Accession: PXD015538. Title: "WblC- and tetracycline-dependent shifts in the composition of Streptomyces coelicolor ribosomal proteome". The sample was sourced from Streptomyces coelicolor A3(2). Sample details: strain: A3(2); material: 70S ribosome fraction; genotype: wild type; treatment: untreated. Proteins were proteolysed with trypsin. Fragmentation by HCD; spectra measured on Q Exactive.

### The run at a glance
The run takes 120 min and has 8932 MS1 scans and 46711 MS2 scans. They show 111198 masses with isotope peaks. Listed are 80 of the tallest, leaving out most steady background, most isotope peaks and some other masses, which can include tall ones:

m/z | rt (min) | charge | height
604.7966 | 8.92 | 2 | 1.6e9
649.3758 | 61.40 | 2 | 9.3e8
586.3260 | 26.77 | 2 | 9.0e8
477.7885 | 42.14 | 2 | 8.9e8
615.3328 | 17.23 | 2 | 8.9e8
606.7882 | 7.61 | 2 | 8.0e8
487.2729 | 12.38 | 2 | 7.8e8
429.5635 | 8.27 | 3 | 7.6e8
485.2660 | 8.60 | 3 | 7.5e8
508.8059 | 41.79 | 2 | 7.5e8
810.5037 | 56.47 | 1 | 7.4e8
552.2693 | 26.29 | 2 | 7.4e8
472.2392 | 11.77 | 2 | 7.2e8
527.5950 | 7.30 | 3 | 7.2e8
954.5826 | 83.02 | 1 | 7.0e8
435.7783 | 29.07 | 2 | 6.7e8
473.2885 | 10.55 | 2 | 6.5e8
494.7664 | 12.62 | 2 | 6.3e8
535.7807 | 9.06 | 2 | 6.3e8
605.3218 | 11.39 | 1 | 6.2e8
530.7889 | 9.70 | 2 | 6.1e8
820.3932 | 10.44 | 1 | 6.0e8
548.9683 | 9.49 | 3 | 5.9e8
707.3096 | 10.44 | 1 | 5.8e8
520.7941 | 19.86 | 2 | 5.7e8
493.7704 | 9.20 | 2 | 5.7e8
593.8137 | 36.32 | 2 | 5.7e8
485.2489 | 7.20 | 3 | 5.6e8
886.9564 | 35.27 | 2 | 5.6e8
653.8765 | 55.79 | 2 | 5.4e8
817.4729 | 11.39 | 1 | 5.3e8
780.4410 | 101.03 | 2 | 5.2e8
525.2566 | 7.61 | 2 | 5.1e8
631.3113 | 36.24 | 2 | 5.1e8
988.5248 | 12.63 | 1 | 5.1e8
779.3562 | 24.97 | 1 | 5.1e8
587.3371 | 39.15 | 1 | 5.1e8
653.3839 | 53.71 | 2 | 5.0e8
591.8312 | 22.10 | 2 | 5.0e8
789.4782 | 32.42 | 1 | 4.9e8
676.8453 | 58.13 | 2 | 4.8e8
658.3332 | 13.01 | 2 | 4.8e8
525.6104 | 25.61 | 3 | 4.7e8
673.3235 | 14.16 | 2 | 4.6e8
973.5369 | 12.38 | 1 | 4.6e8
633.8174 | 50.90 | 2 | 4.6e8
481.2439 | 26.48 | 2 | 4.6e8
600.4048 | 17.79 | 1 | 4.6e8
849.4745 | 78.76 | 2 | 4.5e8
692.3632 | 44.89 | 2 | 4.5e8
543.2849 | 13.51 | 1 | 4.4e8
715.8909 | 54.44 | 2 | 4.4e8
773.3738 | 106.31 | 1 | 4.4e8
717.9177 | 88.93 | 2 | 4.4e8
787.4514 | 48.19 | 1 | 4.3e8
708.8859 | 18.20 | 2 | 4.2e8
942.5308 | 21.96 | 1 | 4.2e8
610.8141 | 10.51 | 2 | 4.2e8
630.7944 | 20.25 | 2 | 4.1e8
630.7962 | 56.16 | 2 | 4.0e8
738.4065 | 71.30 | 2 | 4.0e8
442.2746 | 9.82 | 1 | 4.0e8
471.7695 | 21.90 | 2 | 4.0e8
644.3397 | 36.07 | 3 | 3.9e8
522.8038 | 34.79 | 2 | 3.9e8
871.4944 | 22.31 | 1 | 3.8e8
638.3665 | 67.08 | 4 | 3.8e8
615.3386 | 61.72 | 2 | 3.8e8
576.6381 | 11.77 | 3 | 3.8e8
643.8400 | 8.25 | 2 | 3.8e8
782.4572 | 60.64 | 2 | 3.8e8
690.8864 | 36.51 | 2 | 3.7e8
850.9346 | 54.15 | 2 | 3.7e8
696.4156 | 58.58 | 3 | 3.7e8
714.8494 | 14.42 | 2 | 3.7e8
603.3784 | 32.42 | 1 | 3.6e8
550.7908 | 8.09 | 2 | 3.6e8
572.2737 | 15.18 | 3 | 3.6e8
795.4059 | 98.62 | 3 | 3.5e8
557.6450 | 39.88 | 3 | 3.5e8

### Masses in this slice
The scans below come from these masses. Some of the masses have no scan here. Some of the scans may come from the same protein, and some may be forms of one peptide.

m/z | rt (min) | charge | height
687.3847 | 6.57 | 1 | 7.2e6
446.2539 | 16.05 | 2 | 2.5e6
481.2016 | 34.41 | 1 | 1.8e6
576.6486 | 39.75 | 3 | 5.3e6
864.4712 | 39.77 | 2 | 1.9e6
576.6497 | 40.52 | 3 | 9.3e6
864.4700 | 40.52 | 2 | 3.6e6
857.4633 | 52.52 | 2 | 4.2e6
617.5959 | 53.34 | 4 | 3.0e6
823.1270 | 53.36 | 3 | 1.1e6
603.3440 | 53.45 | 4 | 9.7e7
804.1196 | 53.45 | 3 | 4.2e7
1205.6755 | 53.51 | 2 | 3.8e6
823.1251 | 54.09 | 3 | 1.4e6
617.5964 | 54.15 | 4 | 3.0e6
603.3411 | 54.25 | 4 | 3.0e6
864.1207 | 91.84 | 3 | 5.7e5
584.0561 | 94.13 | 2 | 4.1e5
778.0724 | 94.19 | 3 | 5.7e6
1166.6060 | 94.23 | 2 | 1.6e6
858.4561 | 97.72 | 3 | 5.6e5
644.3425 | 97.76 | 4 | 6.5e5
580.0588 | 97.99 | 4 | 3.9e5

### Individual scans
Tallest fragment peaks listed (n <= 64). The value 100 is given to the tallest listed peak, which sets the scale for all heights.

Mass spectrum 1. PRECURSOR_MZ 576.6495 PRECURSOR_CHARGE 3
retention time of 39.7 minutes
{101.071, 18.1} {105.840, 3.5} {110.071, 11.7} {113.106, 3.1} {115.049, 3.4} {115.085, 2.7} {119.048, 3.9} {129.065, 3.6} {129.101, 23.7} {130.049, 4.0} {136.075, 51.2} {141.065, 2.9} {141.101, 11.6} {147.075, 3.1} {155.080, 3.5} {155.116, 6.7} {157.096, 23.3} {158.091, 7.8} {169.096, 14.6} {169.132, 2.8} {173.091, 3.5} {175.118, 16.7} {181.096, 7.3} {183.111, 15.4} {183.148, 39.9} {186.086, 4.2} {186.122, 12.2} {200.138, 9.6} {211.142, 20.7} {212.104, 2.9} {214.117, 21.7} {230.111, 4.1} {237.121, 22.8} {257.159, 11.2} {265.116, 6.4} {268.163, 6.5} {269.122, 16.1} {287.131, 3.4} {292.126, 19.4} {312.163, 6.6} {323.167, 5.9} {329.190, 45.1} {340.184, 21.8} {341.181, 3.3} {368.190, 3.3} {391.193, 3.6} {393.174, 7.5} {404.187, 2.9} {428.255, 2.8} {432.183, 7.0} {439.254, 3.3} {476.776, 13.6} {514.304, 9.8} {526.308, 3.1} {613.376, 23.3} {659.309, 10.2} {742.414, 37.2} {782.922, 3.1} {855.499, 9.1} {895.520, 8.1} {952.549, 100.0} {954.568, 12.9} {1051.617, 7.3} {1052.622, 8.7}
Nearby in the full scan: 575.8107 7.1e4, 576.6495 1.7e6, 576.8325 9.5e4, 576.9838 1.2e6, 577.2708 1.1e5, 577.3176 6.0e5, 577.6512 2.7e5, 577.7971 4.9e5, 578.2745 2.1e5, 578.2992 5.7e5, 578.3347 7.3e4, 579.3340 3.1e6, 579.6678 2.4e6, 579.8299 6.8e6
Assignment: VGGATYQVPIEVK[+57.0215]PGR [very likely]
Source protein: Small ribosomal subunit protein uS7 (rspG, Q9L0K4)
Matched peaks: 101.071 is imm Q, 115.049 is int GG, 129.065 is int GA, 129.101 is a2, 136.075 is imm Y, 155.080 is int PG, 157.096 is b2, 158.091 is y1-NH3, 173.091 is int AT, 175.118 is y1, 183.148 is int PI-CO, 186.086 is int GGA, 186.122 is a3, 211.142 is int PI, 214.117 is b3, 230.111 is int GAT, 237.121 is int TY-CO, 265.116 is int TY, 287.131 is int GGAT, 292.126 is int YQ, 312.163 is y3-NH3, 329.190 is y3, 340.184 is int PIE, 368.190 is b5-H2O, 391.193 is int YQV, 393.174 is int TYQ, 428.255 is y7++, 439.254 is int VPIE, 476.776 is y8++, 514.304 is y4, 526.308 is y9++, 613.376 is y5, 659.309 is b7-H2O, 742.414 is y6, 855.499 is y7, 952.549 is y8, 1051.617 is y9, 1052.622 is y9 isotope

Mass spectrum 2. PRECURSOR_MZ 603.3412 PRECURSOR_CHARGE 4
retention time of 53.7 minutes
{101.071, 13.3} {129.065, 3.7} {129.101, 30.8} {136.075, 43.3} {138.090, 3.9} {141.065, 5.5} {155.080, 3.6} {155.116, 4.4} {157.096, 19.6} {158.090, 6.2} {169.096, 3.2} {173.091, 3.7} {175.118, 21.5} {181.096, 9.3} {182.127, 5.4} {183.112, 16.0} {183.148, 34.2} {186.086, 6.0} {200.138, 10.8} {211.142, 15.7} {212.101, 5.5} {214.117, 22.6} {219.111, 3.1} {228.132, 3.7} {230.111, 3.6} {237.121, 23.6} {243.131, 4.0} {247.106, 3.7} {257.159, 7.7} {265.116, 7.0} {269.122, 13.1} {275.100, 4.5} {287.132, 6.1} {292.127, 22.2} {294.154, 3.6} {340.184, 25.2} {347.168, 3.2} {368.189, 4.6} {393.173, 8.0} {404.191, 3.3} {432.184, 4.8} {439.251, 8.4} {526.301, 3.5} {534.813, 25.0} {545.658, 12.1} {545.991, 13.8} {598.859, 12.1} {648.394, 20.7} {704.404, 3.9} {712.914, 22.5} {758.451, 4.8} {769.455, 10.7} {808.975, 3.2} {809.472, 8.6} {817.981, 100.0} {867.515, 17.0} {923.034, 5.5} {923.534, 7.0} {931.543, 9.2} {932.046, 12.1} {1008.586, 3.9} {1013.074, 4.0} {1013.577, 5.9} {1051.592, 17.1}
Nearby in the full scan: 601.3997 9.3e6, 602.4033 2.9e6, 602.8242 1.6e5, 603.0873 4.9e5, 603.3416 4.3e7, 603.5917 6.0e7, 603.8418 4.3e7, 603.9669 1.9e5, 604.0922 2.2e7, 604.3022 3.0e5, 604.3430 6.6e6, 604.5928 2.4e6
Against scan 1, the neutral mass is about 682.41 Da heavier. Recurring here: that scan's b2, b3 and y1. Moved by the same mass, divided by the ion's charge: scan 1's y7++ to 769.455 (y14++ here), y8++ to 817.981 (y15++ here), y9++ to 867.515 (y16++ here).
Assignment: VGGATYQVPIEVKPGRANTLALR [near certain]
Source protein: Small ribosomal subunit protein uS7 (rspG, Q9L0K4)
Matched peaks: 101.071 is imm Q, 129.065 is int GA, 129.101 is a2, 136.075 is imm Y, 155.080 is int PG, 157.096 is b2, 158.090 is y1-NH3, 173.091 is int AT, 175.118 is y1, 183.148 is int PI-CO, 186.086 is int AN, 200.138 is int QV-CO, 211.142 is int PI, 212.101 is int GAT-H2O, 214.117 is b3, 228.132 is int QV, 230.111 is int GAT, 237.121 is int TY-CO, 243.131 is int IE, 247.106 is int TY-H2O, 265.116 is int TY, 269.122 is int ANT-H2O, 287.132 is int ANT, 292.127 is int YQ, 340.184 is int PIE, 368.189 is b5-H2O, 393.173 is int TYQ, 439.251 is int VPIE, 526.301 is y10-NH3++, 534.813 is y10++, 545.658 is y15+++, 545.991 is y15+++ isotope, 598.859 is y11++, 648.394 is y12++, 704.404 is y13-NH3++, 712.914 is y13++, 758.451 is y7, 769.455 is y14++, 808.975 is y15-H2O++, 809.472 is y15-NH3++, 817.981 is y15++, 867.515 is y16++, 923.034 is y17-NH3++, 923.534 is y17-NH3++ isotope, 931.543 is y17++, 932.046 is y17++ isotope, 1013.074 is y18++, 1013.577 is y18++ isotope, 1051.592 is y10-NH3

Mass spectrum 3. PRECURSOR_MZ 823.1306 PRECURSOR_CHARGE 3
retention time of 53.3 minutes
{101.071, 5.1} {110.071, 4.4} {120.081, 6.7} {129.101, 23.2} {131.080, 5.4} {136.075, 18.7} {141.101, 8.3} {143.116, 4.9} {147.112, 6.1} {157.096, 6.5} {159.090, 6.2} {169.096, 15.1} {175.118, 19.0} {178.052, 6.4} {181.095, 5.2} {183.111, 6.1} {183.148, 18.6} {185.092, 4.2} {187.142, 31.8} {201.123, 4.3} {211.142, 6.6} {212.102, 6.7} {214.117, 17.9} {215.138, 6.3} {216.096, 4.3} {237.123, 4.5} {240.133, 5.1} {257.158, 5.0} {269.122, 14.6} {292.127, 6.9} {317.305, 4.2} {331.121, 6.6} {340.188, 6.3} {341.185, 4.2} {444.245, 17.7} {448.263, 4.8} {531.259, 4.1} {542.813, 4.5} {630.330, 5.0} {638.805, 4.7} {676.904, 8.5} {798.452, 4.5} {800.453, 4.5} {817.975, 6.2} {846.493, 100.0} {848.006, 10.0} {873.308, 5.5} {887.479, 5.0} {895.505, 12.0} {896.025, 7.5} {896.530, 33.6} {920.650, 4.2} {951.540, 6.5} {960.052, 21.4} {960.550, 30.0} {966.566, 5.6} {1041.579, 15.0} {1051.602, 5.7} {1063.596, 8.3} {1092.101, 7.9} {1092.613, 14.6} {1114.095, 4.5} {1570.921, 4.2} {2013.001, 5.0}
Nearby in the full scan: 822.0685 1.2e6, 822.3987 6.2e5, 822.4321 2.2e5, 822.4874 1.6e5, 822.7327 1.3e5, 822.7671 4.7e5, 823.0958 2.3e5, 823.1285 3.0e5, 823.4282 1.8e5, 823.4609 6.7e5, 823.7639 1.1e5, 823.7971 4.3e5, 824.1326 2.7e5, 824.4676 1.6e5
Assignment: VGGATYQVPIEVK[+57.0215]PGRANTLALR [long shot]
Source protein: Small ribosomal subunit protein uS7 (rspG, Q9L0K4), if the peptide is right
Matched peaks: 101.071 is imm Q, 129.101 is a2, 136.075 is imm Y, 157.096 is b2, 175.118 is y1, 183.148 is int PI-CO, 187.142 is int TL-CO, 211.142 is int PI, 214.117 is b3, 215.138 is int TL, 216.096 is int NT, 292.127 is int YQ, 676.904 is y12++, 846.493 is y15++, 896.025 is y16++, 896.530 is y8-H2O, 951.540 is y17-NH3++, 960.052 is y17++, 960.550 is y17++ isotope, 1041.579 is y18++, 1092.101 is y19++

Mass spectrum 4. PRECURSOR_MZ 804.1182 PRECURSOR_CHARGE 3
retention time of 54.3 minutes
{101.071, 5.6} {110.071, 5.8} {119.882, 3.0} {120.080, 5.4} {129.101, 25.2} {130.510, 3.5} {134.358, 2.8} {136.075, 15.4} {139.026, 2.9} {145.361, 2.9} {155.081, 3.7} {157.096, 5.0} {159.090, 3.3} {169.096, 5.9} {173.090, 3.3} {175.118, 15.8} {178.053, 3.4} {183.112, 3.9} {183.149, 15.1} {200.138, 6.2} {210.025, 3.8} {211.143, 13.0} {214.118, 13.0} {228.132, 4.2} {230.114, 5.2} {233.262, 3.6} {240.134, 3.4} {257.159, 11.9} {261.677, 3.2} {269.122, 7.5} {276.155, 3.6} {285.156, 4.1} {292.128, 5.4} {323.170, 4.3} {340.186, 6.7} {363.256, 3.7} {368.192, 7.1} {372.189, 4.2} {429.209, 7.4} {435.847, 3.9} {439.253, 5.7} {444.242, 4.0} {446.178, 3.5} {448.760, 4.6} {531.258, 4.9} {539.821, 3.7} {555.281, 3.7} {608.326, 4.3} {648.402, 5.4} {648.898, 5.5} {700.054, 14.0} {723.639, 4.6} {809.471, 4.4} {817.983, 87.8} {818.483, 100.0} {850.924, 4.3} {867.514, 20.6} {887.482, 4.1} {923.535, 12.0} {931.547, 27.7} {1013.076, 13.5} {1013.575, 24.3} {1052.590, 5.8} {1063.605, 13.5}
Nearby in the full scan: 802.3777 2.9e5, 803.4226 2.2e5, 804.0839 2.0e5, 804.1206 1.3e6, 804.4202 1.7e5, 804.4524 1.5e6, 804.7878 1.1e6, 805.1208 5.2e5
The same neutral mass as scan 2, in a different charge state. Recurring here: that scan's b2, b3, y1, y12++, y15++, y16++, y17++ and y18++.
Assignment: VGGATYQVPIEVKPGRANTLALR [very likely]
Source protein: Small ribosomal subunit protein uS7 (rspG, Q9L0K4)
Matched peaks: 101.071 is imm Q, 129.101 is a2, 136.075 is imm Y, 155.081 is int PG, 157.096 is b2, 173.090 is int AT, 175.118 is y1, 183.149 is int PI-CO, 200.138 is int QV-CO, 211.143 is int PI, 214.118 is b3, 228.132 is int QV, 230.114 is int GAT, 257.159 is a4, 285.156 is b4, 292.128 is int YQ, 340.186 is int PIE, 368.192 is b5-H2O, 439.253 is int VPIE, 531.258 is b6-H2O, 648.402 is y12++, 648.898 is y12++ isotope, 809.471 is y15-NH3++, 817.983 is y15++, 818.483 is y15++ isotope, 867.514 is y16++, 931.547 is y17++, 1013.076 is y18++, 1013.575 is y18++ isotope, 1063.605 is y19++

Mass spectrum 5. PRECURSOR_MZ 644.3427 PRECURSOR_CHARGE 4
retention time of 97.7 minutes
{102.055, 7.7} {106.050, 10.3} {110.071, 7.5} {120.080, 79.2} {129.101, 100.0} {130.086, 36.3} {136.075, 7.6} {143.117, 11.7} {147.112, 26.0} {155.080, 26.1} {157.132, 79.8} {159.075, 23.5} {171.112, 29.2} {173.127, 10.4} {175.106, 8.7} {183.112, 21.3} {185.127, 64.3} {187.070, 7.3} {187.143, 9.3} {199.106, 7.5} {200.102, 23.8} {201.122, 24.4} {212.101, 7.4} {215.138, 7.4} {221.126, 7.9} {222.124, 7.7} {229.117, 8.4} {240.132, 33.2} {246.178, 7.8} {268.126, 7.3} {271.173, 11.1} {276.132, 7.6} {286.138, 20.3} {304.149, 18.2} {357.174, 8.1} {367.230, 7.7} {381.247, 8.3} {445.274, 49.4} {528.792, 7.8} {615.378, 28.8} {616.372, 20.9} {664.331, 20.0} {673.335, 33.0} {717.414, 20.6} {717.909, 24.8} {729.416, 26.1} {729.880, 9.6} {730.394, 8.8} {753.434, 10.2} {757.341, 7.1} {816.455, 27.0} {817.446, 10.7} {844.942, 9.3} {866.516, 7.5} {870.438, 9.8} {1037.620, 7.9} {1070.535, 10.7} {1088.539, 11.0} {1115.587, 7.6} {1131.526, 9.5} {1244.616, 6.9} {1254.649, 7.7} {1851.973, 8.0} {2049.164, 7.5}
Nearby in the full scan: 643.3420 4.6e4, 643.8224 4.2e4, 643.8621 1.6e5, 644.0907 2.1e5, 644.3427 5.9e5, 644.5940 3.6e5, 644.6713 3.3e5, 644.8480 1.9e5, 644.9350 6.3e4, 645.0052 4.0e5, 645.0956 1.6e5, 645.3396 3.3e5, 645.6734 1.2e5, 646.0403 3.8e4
Assignment: EKTMTERLLNELLDASNGLGAAVK as its M+1 isotope [very likely]
Source protein: Small ribosomal subunit protein uS7 (rspG, Q9L0K4)
Matched peaks: 102.055 is a1, 129.101 is y1-H2O, 130.086 is y1-NH3, 147.112 is y1, 200.102 is int GAA, 240.132 is b2-H2O, 246.178 is y2, 271.173 is y6-NH3++, 357.174 is int LNE, 445.274 is y5, 615.378 is y7, 664.331 is b11-H2O++, 673.335 is b11++, 729.416 is y8, 729.880 is b12++, 816.455 is y9, 870.438 is b15-H2O++, 1115.587 is y12

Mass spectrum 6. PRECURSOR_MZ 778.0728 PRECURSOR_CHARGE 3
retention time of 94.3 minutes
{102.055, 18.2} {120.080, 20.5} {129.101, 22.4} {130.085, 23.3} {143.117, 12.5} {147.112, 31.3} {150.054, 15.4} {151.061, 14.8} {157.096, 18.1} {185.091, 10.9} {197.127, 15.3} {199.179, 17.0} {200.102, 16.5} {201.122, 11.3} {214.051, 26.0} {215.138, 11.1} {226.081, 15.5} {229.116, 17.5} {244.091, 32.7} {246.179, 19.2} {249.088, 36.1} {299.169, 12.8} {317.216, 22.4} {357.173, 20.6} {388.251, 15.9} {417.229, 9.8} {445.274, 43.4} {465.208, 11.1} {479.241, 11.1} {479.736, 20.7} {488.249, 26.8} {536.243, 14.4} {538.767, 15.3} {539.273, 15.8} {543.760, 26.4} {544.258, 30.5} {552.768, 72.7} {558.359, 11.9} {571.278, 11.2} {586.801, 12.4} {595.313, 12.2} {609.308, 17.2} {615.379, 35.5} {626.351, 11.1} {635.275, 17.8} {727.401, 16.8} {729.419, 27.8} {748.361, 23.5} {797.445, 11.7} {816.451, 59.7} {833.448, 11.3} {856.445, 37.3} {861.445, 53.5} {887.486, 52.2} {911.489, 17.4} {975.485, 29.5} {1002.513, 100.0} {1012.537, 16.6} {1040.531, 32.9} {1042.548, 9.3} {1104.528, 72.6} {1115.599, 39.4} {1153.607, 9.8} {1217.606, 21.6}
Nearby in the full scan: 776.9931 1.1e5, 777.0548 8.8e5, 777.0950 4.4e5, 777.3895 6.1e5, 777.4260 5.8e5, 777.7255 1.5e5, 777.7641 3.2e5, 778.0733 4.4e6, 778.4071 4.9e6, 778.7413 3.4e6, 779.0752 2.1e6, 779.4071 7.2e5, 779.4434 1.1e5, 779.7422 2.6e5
Assignment: TM[+15.9949]TERLLNELLDASNGLGAAVK [near certain]
Source protein: Small ribosomal subunit protein uS7 (rspG, Q9L0K4)
Matched peaks: 102.055 is imm E, 129.101 is y1-H2O, 130.085 is y1-NH3, 147.112 is y1, 185.091 is b2-CH4SO, 200.102 is int GAA, 201.122 is int LD-CO, 226.081 is int NE-H2O, 229.116 is int LD, 244.091 is int NE, 246.179 is y2, 249.088 is b2, 299.169 is int GLGA, 317.216 is y3, 357.173 is int LNE, 388.251 is y4, 445.274 is y5, 479.241 is b8-H2O++, 479.736 is b8-NH3++, 488.249 is b8++, 543.760 is b9-H2O++, 544.258 is b9-NH3++, 552.768 is b9++, 558.359 is y6, 571.278 is b5-CH4SO, 609.308 is b10++, 615.379 is y7, 635.275 is b5, 729.419 is y8, 748.361 is b6, 797.445 is b7-CH4SO, 816.451 is y9, 833.448 is a7, 861.445 is b7, 887.486 is y10, 911.489 is b8-CH4SO, 975.485 is b8, 1002.513 is y11, 1040.531 is b9-CH4SO, 1104.528 is b9, 1115.599 is y12, 1153.607 is b10-CH4SO, 1217.606 is b10

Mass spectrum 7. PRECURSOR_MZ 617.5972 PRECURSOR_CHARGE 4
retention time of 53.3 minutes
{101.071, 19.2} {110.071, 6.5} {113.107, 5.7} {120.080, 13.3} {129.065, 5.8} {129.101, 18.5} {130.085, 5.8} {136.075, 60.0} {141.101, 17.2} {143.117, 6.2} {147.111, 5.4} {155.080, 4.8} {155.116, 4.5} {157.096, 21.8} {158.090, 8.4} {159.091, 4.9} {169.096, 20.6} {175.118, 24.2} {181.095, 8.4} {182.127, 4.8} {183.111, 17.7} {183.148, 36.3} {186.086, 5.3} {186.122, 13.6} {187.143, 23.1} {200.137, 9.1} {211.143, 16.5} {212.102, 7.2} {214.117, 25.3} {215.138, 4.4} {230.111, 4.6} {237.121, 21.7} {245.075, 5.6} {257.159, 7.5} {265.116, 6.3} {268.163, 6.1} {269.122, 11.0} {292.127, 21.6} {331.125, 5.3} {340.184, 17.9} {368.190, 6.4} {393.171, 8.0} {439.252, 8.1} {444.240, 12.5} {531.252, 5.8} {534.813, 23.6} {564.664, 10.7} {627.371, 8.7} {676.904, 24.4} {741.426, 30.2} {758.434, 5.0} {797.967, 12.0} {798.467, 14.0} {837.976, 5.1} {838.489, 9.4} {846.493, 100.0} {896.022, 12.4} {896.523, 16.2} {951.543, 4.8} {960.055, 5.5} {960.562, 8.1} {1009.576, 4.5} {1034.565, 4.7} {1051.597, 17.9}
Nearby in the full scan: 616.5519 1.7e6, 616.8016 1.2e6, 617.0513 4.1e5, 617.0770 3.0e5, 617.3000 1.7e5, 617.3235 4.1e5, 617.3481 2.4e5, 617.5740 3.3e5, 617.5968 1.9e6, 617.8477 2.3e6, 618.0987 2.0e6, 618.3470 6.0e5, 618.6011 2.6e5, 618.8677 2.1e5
Relative to scan 2, this peptide measures about 57.02 Da heavier. Recurring here: that scan's b2, b3, y1 and y10++. Moved by the same mass, divided by the ion's charge: scan 2's y11++ to 627.371, y12++ to 676.904, y13++ to 741.426, y14++ to 797.967, y15++ to 846.493.
Assignment: VGGATYQVPIEVK[+57.0215]PGRANTLALR [very likely]
Source protein: Small ribosomal subunit protein uS7 (rspG, Q9L0K4)
Matched peaks: 101.071 is imm Q, 129.065 is int GA, 129.101 is a2, 136.075 is imm Y, 155.080 is int PG, 157.096 is b2, 158.090 is y1-NH3, 175.118 is y1, 183.148 is int PI-CO, 186.086 is int AN, 186.122 is a3, 187.143 is int TL-CO, 211.143 is int PI, 212.102 is int GAT-H2O, 214.117 is b3, 215.138 is int TL, 230.111 is int GAT, 237.121 is int TY-CO, 265.116 is int TY, 292.127 is int YQ, 340.184 is int PIE, 368.190 is b5-H2O, 393.171 is int TYQ, 439.252 is int VPIE, 531.252 is b6-H2O, 534.813 is y10++, 564.664 is y15+++, 627.371 is y11++, 676.904 is y12++, 741.426 is y13++, 797.967 is y14++, 798.467 is y14++ isotope, 837.976 is y15-NH3++, 846.493 is y15++, 896.022 is y16++, 896.523 is y16++ isotope, 951.543 is y17-NH3++, 960.055 is y17++, 960.562 is y17++ isotope, 1051.597 is y10-NH3

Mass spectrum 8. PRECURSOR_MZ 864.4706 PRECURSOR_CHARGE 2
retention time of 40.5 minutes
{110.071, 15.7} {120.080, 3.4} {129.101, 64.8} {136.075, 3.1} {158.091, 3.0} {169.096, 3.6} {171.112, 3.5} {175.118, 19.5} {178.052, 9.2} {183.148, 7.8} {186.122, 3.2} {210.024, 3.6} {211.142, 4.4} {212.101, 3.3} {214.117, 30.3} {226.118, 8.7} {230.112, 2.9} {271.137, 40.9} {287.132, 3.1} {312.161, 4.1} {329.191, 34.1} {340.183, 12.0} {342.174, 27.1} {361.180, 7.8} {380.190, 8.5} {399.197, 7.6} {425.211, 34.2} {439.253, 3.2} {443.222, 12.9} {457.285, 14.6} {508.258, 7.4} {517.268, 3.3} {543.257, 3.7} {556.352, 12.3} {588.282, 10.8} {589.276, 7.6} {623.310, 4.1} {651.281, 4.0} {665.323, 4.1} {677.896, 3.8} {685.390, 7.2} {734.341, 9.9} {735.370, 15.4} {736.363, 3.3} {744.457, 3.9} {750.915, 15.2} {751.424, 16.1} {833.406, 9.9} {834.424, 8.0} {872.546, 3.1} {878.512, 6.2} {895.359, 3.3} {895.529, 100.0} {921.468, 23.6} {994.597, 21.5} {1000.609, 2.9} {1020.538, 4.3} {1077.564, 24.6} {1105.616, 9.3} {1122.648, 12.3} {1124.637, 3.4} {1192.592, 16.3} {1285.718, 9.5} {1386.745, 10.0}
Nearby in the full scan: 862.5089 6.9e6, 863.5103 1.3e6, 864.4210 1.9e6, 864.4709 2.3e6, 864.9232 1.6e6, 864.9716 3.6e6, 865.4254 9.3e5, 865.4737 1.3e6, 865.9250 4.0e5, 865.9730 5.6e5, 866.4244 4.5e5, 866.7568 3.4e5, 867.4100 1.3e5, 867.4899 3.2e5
Assignment: [+57.0215]-VGGATYQVPIEVKPGR [likely]
Source protein: Small ribosomal subunit protein uS7 (rspG, Q9L0K4), if the peptide is right
Matched peaks: 129.101 is a1, 136.075 is imm Y, 158.091 is y1-NH3, 175.118 is y1, 183.148 is int PI-CO, 186.122 is a2, 211.142 is int PI, 212.101 is int GAT-H2O, 214.117 is b2, 230.112 is int GAT, 271.137 is b3, 287.132 is int GGAT, 312.161 is y3-NH3, 329.191 is y3, 340.183 is int PIE, 342.174 is b4, 425.211 is b5-H2O, 439.253 is int VPIE, 443.222 is b5, 457.285 is y4, 556.352 is y5, 685.390 is y6, 734.341 is b7, 833.406 is b8, 895.529 is y8, 994.597 is y9, 1122.648 is y10, 1285.718 is y11

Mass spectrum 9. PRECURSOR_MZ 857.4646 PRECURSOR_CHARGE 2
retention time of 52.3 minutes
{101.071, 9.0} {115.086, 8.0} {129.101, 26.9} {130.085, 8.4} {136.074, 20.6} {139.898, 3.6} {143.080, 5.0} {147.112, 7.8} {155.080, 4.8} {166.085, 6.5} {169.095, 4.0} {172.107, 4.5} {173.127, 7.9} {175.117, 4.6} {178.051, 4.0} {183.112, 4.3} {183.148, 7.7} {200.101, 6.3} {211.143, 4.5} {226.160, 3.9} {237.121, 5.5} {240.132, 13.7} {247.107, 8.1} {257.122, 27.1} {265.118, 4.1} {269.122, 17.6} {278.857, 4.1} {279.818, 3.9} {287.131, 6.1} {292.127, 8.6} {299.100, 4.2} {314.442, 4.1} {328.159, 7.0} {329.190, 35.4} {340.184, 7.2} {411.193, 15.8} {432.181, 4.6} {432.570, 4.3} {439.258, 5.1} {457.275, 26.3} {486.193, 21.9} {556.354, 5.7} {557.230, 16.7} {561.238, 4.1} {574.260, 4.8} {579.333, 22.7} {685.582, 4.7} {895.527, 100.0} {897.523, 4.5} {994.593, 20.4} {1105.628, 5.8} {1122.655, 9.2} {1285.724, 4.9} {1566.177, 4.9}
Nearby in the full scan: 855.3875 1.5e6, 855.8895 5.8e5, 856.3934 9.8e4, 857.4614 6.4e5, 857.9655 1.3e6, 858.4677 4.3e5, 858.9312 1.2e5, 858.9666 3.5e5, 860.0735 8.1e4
Compared with scan 1, this peptide measures about 14.01 Da lighter. The peaks in common include that scan's y1 and y3. Shifted by that mass: that scan's b2 to 143.080 (b1 here), b3 to 200.101 (b2 here).
Assignment: [+43.0058]-VGGATYQVPIEVKPGR [very likely]
Source protein: Small ribosomal subunit protein uS7 (rspG, Q9L0K4)
Matched peaks: 101.071 is imm Q, 115.086 is a1, 136.074 is imm Y, 143.080 is b1, 155.080 is int PG, 172.107 is a2, 175.117 is y1, 183.148 is int PI-CO, 200.101 is b2, 211.143 is int PI, 237.121 is int TY-CO, 247.107 is int TY-H2O, 257.122 is b3, 265.118 is int TY, 287.131 is int GGAT, 292.127 is int YQ, 328.159 is b4, 329.190 is y3, 340.184 is int PIE, 411.193 is b5-H2O, 439.258 is y8-H2O++, 556.354 is y5, 574.260 is b6-H2O, 895.527 is y8, 994.593 is y9, 1105.628 is y10-NH3, 1122.655 is y10, 1285.724 is y11

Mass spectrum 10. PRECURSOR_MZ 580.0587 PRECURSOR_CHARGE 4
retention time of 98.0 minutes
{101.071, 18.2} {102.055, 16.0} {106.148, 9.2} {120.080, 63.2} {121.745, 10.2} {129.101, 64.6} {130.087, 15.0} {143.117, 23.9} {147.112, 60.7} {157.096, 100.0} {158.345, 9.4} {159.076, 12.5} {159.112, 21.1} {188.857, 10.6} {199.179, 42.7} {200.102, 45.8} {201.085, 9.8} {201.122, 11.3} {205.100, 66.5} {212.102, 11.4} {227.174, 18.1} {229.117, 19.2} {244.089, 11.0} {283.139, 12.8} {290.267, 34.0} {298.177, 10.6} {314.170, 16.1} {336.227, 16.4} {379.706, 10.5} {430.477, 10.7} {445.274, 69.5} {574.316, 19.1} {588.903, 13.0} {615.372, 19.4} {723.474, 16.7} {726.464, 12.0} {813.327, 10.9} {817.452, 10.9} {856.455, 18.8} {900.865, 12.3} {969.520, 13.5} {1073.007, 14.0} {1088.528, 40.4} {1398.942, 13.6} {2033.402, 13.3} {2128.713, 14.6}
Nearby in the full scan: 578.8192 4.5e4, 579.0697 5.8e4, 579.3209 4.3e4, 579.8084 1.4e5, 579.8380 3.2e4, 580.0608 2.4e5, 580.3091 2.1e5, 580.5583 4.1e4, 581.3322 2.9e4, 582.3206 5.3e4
Assignment: TMTERLLNELLDASNGLGAAVK as its M+1 isotope [toss-up]
Source protein: Small ribosomal subunit protein uS7 (rspG, Q9L0K4), if the peptide is right
Matched peaks: 102.055 is imm E, 129.101 is y1-H2O, 130.087 is y1-NH3, 147.112 is y1, 159.112 is y3++, 200.102 is int GAA, 205.100 is a2, 445.274 is y5, 615.372 is y7, 1088.528 is b9

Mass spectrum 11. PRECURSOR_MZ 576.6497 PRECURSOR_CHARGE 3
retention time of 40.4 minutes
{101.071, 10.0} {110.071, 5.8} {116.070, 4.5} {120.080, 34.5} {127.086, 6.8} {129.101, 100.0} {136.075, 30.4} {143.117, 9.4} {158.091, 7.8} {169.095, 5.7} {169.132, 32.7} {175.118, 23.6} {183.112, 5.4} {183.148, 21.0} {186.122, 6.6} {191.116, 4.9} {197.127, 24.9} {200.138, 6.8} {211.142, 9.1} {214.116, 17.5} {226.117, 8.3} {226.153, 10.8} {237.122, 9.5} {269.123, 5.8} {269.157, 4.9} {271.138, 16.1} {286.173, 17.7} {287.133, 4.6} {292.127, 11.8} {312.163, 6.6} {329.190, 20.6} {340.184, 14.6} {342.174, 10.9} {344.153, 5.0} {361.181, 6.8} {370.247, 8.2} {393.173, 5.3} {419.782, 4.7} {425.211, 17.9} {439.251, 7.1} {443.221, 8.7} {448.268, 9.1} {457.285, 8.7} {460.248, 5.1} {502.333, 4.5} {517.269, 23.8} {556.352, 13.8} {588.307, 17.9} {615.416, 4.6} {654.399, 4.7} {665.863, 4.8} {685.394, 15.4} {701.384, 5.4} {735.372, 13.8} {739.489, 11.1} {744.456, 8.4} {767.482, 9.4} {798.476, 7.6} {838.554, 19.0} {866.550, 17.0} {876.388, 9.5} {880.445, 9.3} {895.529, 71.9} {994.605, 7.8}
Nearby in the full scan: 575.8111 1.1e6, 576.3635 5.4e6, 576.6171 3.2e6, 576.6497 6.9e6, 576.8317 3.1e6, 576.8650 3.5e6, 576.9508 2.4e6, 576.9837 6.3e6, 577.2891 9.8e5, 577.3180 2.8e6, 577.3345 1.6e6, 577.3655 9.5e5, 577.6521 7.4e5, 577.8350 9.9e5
Relative to scan 9, the neutral mass is about 14.01 Da heavier. Recurring here: that scan's y1, y3, y5, y8 and y9. Moved by the same mass: scan 9's b2 to 214.116, b3 to 271.138, b4 to 342.174.
Assignment: [+57.0215]-VGGATYQVPIEVKPGR [likely]
Source protein: Small ribosomal subunit protein uS7 (rspG, Q9L0K4), if the peptide is right
Matched peaks: 101.071 is imm Q, 129.101 is a1, 136.075 is imm Y, 158.091 is y1-NH3, 169.132 is int VP-CO, 175.118 is y1, 183.148 is int PI-CO, 186.122 is a2, 197.127 is int VP, 211.142 is int PI, 214.116 is b2, 226.153 is int KP, 271.138 is b3, 287.133 is int GGAT, 292.127 is int YQ, 312.163 is y3-NH3, 329.190 is y3, 340.184 is int PIE, 342.174 is b4, 393.173 is int TYQ, 425.211 is b5-H2O, 439.251 is int VPIE, 443.221 is b5, 448.268 is y8++, 457.285 is y4, 556.352 is y5, 685.394 is y6, 798.476 is y7, 895.529 is y8, 994.605 is y9

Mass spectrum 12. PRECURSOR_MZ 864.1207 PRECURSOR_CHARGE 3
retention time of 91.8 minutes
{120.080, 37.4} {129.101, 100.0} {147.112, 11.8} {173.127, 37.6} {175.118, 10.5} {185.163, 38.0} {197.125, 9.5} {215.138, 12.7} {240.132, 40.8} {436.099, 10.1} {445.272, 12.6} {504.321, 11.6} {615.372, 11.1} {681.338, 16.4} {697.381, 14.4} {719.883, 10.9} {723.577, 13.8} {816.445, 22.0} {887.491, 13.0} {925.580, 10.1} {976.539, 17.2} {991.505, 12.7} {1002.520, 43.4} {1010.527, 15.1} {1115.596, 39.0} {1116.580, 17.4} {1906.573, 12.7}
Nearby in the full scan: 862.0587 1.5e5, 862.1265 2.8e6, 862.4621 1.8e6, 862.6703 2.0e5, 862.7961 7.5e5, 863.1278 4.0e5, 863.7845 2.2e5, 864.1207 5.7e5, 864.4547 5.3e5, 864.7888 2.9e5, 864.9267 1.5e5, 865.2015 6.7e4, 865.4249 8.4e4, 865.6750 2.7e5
Assignment: EKTM[+15.9949]TERLLNELLDASNGLGAAVK as its M+1 isotope [very likely]
Source protein: Small ribosomal subunit protein uS7 (rspG, Q9L0K4)
Matched peaks: 129.101 is y1-H2O, 147.112 is y1, 240.132 is b2-H2O, 445.272 is y5, 615.372 is y7, 681.338 is b11++, 816.445 is y9, 887.491 is y10, 1002.520 is y11, 1115.596 is y12

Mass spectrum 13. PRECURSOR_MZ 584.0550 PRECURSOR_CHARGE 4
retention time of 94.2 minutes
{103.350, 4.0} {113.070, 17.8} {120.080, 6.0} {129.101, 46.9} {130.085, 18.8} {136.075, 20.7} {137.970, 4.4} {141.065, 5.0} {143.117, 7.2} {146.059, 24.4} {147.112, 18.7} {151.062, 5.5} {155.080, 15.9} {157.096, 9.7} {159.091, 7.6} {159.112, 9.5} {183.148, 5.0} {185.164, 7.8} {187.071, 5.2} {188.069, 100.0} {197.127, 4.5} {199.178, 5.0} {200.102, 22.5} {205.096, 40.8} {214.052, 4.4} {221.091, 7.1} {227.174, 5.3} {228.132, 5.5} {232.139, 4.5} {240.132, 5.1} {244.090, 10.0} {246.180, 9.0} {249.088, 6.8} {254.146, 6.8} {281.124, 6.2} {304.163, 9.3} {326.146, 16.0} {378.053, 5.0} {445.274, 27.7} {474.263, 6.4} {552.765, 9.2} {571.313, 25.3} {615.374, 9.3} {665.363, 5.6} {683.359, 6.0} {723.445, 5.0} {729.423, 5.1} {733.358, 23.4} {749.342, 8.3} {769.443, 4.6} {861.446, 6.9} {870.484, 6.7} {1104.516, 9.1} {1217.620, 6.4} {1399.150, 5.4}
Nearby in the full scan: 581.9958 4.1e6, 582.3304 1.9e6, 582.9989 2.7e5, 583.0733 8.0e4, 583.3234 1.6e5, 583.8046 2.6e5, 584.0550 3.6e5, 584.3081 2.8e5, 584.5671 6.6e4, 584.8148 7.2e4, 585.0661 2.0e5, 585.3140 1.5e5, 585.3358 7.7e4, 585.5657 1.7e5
Assignment: TM[+15.9949]TERLLNELLDASNGLGAAVK as its M+1 isotope [likely]; alternatively TM[+15.9949]TERLLNELLDASN[+0.9840]GLGAAVK [long shot]
The 1 Da shift has two readings: isotope or deamidation.
Source protein: Small ribosomal subunit protein uS7 (rspG, Q9L0K4)
Matched peaks (first sequence): 129.101 is y1-H2O, 130.085 is y1-NH3, 147.112 is y1, 159.112 is y3++, 200.102 is int GAA, 221.091 is a2, 228.132 is int GLG, 246.180 is y2, 249.088 is b2, 445.274 is y5, 552.765 is b9++, 615.374 is y7, 729.423 is y8, 861.446 is b7, 1104.516 is b9, 1217.620 is b10

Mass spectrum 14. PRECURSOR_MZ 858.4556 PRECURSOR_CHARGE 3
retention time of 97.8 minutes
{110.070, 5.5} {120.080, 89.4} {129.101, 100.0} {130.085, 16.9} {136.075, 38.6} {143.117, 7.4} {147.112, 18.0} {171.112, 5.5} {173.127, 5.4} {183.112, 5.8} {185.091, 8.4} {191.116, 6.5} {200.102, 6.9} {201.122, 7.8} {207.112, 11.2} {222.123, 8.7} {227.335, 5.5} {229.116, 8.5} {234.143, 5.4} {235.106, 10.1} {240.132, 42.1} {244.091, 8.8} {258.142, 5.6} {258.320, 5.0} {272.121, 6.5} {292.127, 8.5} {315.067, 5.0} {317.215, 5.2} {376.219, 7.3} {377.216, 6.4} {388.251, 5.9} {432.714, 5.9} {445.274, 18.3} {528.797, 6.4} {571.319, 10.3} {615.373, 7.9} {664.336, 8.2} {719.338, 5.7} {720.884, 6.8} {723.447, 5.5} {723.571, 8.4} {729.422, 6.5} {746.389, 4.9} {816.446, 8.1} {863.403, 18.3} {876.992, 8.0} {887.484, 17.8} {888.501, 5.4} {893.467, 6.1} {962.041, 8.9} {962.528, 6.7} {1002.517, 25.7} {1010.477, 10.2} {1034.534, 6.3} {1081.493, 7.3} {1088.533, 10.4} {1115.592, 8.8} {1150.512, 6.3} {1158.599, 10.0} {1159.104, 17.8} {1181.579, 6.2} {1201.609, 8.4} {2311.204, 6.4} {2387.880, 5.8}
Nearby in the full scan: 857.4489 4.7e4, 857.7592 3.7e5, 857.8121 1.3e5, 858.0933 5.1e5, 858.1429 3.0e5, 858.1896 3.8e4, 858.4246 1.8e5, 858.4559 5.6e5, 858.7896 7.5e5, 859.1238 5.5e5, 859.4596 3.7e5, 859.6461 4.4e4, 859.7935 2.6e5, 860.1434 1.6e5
Against scan 6, the neutral mass is about 241.15 Da heavier. The peaks in common include that scan's y4, y5, y7, y8, y9, y10, y11 and y12.
Assignment: EKTMTERLLNELLDASNGLGAAVK [very likely]
Source protein: Small ribosomal subunit protein uS7 (rspG, Q9L0K4)
Matched peaks: 129.101 is y1-H2O, 130.085 is y1-NH3, 147.112 is y1, 200.102 is int GAA, 240.132 is b2-H2O, 258.142 is b2, 317.215 is y3, 388.251 is y4, 445.274 is y5, 615.373 is y7, 664.336 is b11-H2O++, 729.422 is y8, 816.446 is y9, 887.484 is y10, 1002.517 is y11, 1115.592 is y12, 1158.599 is y22++, 1159.104 is y22++ isotope

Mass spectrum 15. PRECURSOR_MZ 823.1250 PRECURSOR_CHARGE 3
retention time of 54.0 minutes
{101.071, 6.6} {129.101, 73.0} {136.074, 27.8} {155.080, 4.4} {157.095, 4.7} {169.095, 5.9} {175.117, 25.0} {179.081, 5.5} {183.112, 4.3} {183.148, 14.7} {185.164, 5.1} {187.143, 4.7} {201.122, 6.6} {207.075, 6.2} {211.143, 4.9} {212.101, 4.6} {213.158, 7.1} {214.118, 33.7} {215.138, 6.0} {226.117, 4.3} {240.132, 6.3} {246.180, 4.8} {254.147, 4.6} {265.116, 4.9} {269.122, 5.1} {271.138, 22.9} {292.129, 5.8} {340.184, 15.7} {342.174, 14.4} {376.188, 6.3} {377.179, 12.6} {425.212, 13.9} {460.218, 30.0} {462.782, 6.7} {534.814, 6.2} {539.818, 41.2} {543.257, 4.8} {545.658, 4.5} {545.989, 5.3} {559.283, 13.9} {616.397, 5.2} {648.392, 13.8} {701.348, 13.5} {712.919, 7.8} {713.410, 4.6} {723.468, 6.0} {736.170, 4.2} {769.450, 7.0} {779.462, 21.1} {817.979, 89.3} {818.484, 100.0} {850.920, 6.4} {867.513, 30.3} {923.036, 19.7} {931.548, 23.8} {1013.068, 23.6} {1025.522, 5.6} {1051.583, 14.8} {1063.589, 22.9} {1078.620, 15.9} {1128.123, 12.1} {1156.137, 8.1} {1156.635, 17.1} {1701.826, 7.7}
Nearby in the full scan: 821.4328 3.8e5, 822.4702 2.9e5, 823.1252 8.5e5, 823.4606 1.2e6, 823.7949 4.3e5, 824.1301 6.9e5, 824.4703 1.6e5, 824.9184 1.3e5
Compared with scan 2, the neutral mass is about 57.02 Da heavier. Shared peaks include that scan's y10++, y12++, y13++, y14++, y15++, y16++, y17++ and y18++. Shifted by that mass: that scan's b2 to 214.118, b3 to 271.138.
Assignment: [+57.0215]-VGGATYQVPIEVKPGRANTLALR [very likely]
Source protein: Small ribosomal subunit protein uS7 (rspG, Q9L0K4)
Matched peaks: 101.071 is imm Q, 129.101 is a1, 136.074 is imm Y, 155.080 is int PG, 157.095 is b1, 175.117 is y1, 183.148 is int PI-CO, 187.143 is int TL-CO, 211.143 is int PI, 214.118 is b2, 215.138 is int TL, 265.116 is int TY, 271.138 is b3, 340.184 is int PIE, 342.174 is b4, 425.212 is b5-H2O, 534.814 is y10++, 648.392 is y12++, 712.919 is y13++, 769.450 is y14++, 817.979 is y15++, 818.484 is y15++ isotope, 867.513 is y16++, 923.036 is y17-NH3++, 931.548 is y17++, 1013.068 is y18++, 1025.522 is b10-H2O, 1051.583 is y10-NH3, 1063.589 is y19++, 1156.137 is y22++, 1156.635 is y22++ isotope

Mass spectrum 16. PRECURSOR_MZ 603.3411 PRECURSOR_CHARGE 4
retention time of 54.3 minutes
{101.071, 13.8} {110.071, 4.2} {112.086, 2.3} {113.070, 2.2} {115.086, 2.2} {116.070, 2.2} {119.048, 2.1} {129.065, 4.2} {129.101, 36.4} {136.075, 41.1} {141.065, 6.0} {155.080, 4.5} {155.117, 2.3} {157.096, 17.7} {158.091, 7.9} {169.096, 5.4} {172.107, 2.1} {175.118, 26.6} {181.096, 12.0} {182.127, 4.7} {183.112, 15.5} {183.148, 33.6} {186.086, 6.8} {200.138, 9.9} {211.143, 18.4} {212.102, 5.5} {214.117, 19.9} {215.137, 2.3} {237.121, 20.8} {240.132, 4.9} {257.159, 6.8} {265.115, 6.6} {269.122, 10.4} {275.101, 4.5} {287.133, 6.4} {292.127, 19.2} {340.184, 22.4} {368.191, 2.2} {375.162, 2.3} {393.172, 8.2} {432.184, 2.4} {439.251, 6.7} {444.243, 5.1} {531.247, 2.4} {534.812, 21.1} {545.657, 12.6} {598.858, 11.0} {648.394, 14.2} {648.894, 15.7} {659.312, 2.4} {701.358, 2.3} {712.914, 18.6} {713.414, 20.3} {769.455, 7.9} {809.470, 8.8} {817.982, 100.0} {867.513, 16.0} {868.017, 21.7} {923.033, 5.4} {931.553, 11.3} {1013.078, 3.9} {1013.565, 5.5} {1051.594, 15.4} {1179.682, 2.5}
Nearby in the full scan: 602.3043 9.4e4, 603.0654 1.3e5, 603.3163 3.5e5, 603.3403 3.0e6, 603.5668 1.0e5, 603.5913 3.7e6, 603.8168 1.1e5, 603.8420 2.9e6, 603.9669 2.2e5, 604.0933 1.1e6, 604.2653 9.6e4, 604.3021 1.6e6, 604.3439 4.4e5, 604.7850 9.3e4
The same precursor as scan 2. Recurring here: that scan's y12++, y13++, y14++, y15++, y15+++, y16++, y17++ and y18++.
Assignment: VGGATYQVPIEVKPGRANTLALR [near certain]
Source protein: Small ribosomal subunit protein uS7 (rspG, Q9L0K4)
Matched peaks: 101.071 is imm Q, 112.086 is imm R-NH3, 129.065 is int GA, 129.101 is a2, 136.075 is imm Y, 155.080 is int PG, 157.096 is b2, 158.091 is y1-NH3, 175.118 is y1, 183.148 is int PI-CO, 186.086 is int AN, 211.143 is int PI, 214.117 is b3, 215.137 is int TL, 237.121 is int TY-CO, 265.115 is int TY, 269.122 is int ANT-H2O, 287.133 is int ANT, 292.127 is int YQ, 340.184 is int PIE, 368.191 is b5-H2O, 375.162 is int TYQ-H2O, 393.172 is int TYQ, 439.251 is int VPIE, 531.247 is b6-H2O, 534.812 is y10++, 545.657 is y15+++, 598.858 is y11++, 648.394 is y12++, 648.894 is y12++ isotope, 659.312 is b7-H2O, 712.914 is y13++, 713.414 is y13++ isotope, 769.455 is y14++, 809.470 is y15-NH3++, 817.982 is y15++, 867.513 is y16++, 868.017 is y16++ isotope, 923.033 is y17-NH3++, 931.553 is y17++, 1013.078 is y18++, 1051.594 is y10-NH3, 1179.682 is y11-NH3

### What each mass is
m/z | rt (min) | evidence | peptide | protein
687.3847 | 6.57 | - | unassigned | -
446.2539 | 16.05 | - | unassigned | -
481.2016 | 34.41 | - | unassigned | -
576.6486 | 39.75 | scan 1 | VGGATYQVPIEVK[+57.0215]PGR | rspG
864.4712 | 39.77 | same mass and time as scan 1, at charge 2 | VGGATYQVPIEVK[+57.0215]PGR | rspG
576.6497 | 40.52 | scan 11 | [+57.0215]-VGGATYQVPIEVKPGR (uncertain) | rspG, if the peptide is right
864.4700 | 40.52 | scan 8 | [+57.0215]-VGGATYQVPIEVKPGR (uncertain) | rspG, if the peptide is right
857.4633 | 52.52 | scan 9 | [+43.0058]-VGGATYQVPIEVKPGR | rspG
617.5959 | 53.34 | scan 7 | VGGATYQVPIEVK[+57.0215]PGRANTLALR | rspG
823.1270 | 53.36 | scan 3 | VGGATYQVPIEVK[+57.0215]PGRANTLALR (only a guess) | rspG, if the peptide is right
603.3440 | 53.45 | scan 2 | VGGATYQVPIEVKPGRANTLALR | rspG
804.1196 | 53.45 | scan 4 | VGGATYQVPIEVKPGRANTLALR | rspG
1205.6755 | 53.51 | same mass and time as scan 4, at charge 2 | VGGATYQVPIEVKPGRANTLALR | rspG
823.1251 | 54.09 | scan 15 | [+57.0215]-VGGATYQVPIEVKPGRANTLALR | rspG
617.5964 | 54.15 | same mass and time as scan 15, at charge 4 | [+57.0215]-VGGATYQVPIEVKPGRANTLALR | rspG
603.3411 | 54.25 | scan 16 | VGGATYQVPIEVKPGRANTLALR | rspG
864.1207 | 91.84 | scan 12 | EKTM[+15.9949]TERLLNELLDASNGLGAAVK as its M+1 isotope | rspG
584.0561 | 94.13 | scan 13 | TM[+15.9949]TERLLNELLDASNGLGAAVK as its M+1 isotope (uncertain) | rspG
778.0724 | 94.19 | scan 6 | TM[+15.9949]TERLLNELLDASNGLGAAVK | rspG
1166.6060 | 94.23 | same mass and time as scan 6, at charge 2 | TM[+15.9949]TERLLNELLDASNGLGAAVK | rspG
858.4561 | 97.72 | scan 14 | EKTMTERLLNELLDASNGLGAAVK | rspG
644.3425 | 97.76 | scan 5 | EKTMTERLLNELLDASNGLGAAVK as its M+1 isotope | rspG
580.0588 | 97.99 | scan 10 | TMTERLLNELLDASNGLGAAVK as its M+1 isotope (uncertain) | rspG, if the peptide is right

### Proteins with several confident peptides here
- Scans 1, 2, 4, 5, 6, 7, 9, 12, 13, 14, 15 and 16: 4 peptides of Small ribosomal subunit protein uS7 (rspG, Q9L0K4). These scans cover residues 80-102 and 113-136 of its 156 residues. Scans 3, 8, 10 and 11 may belong here too.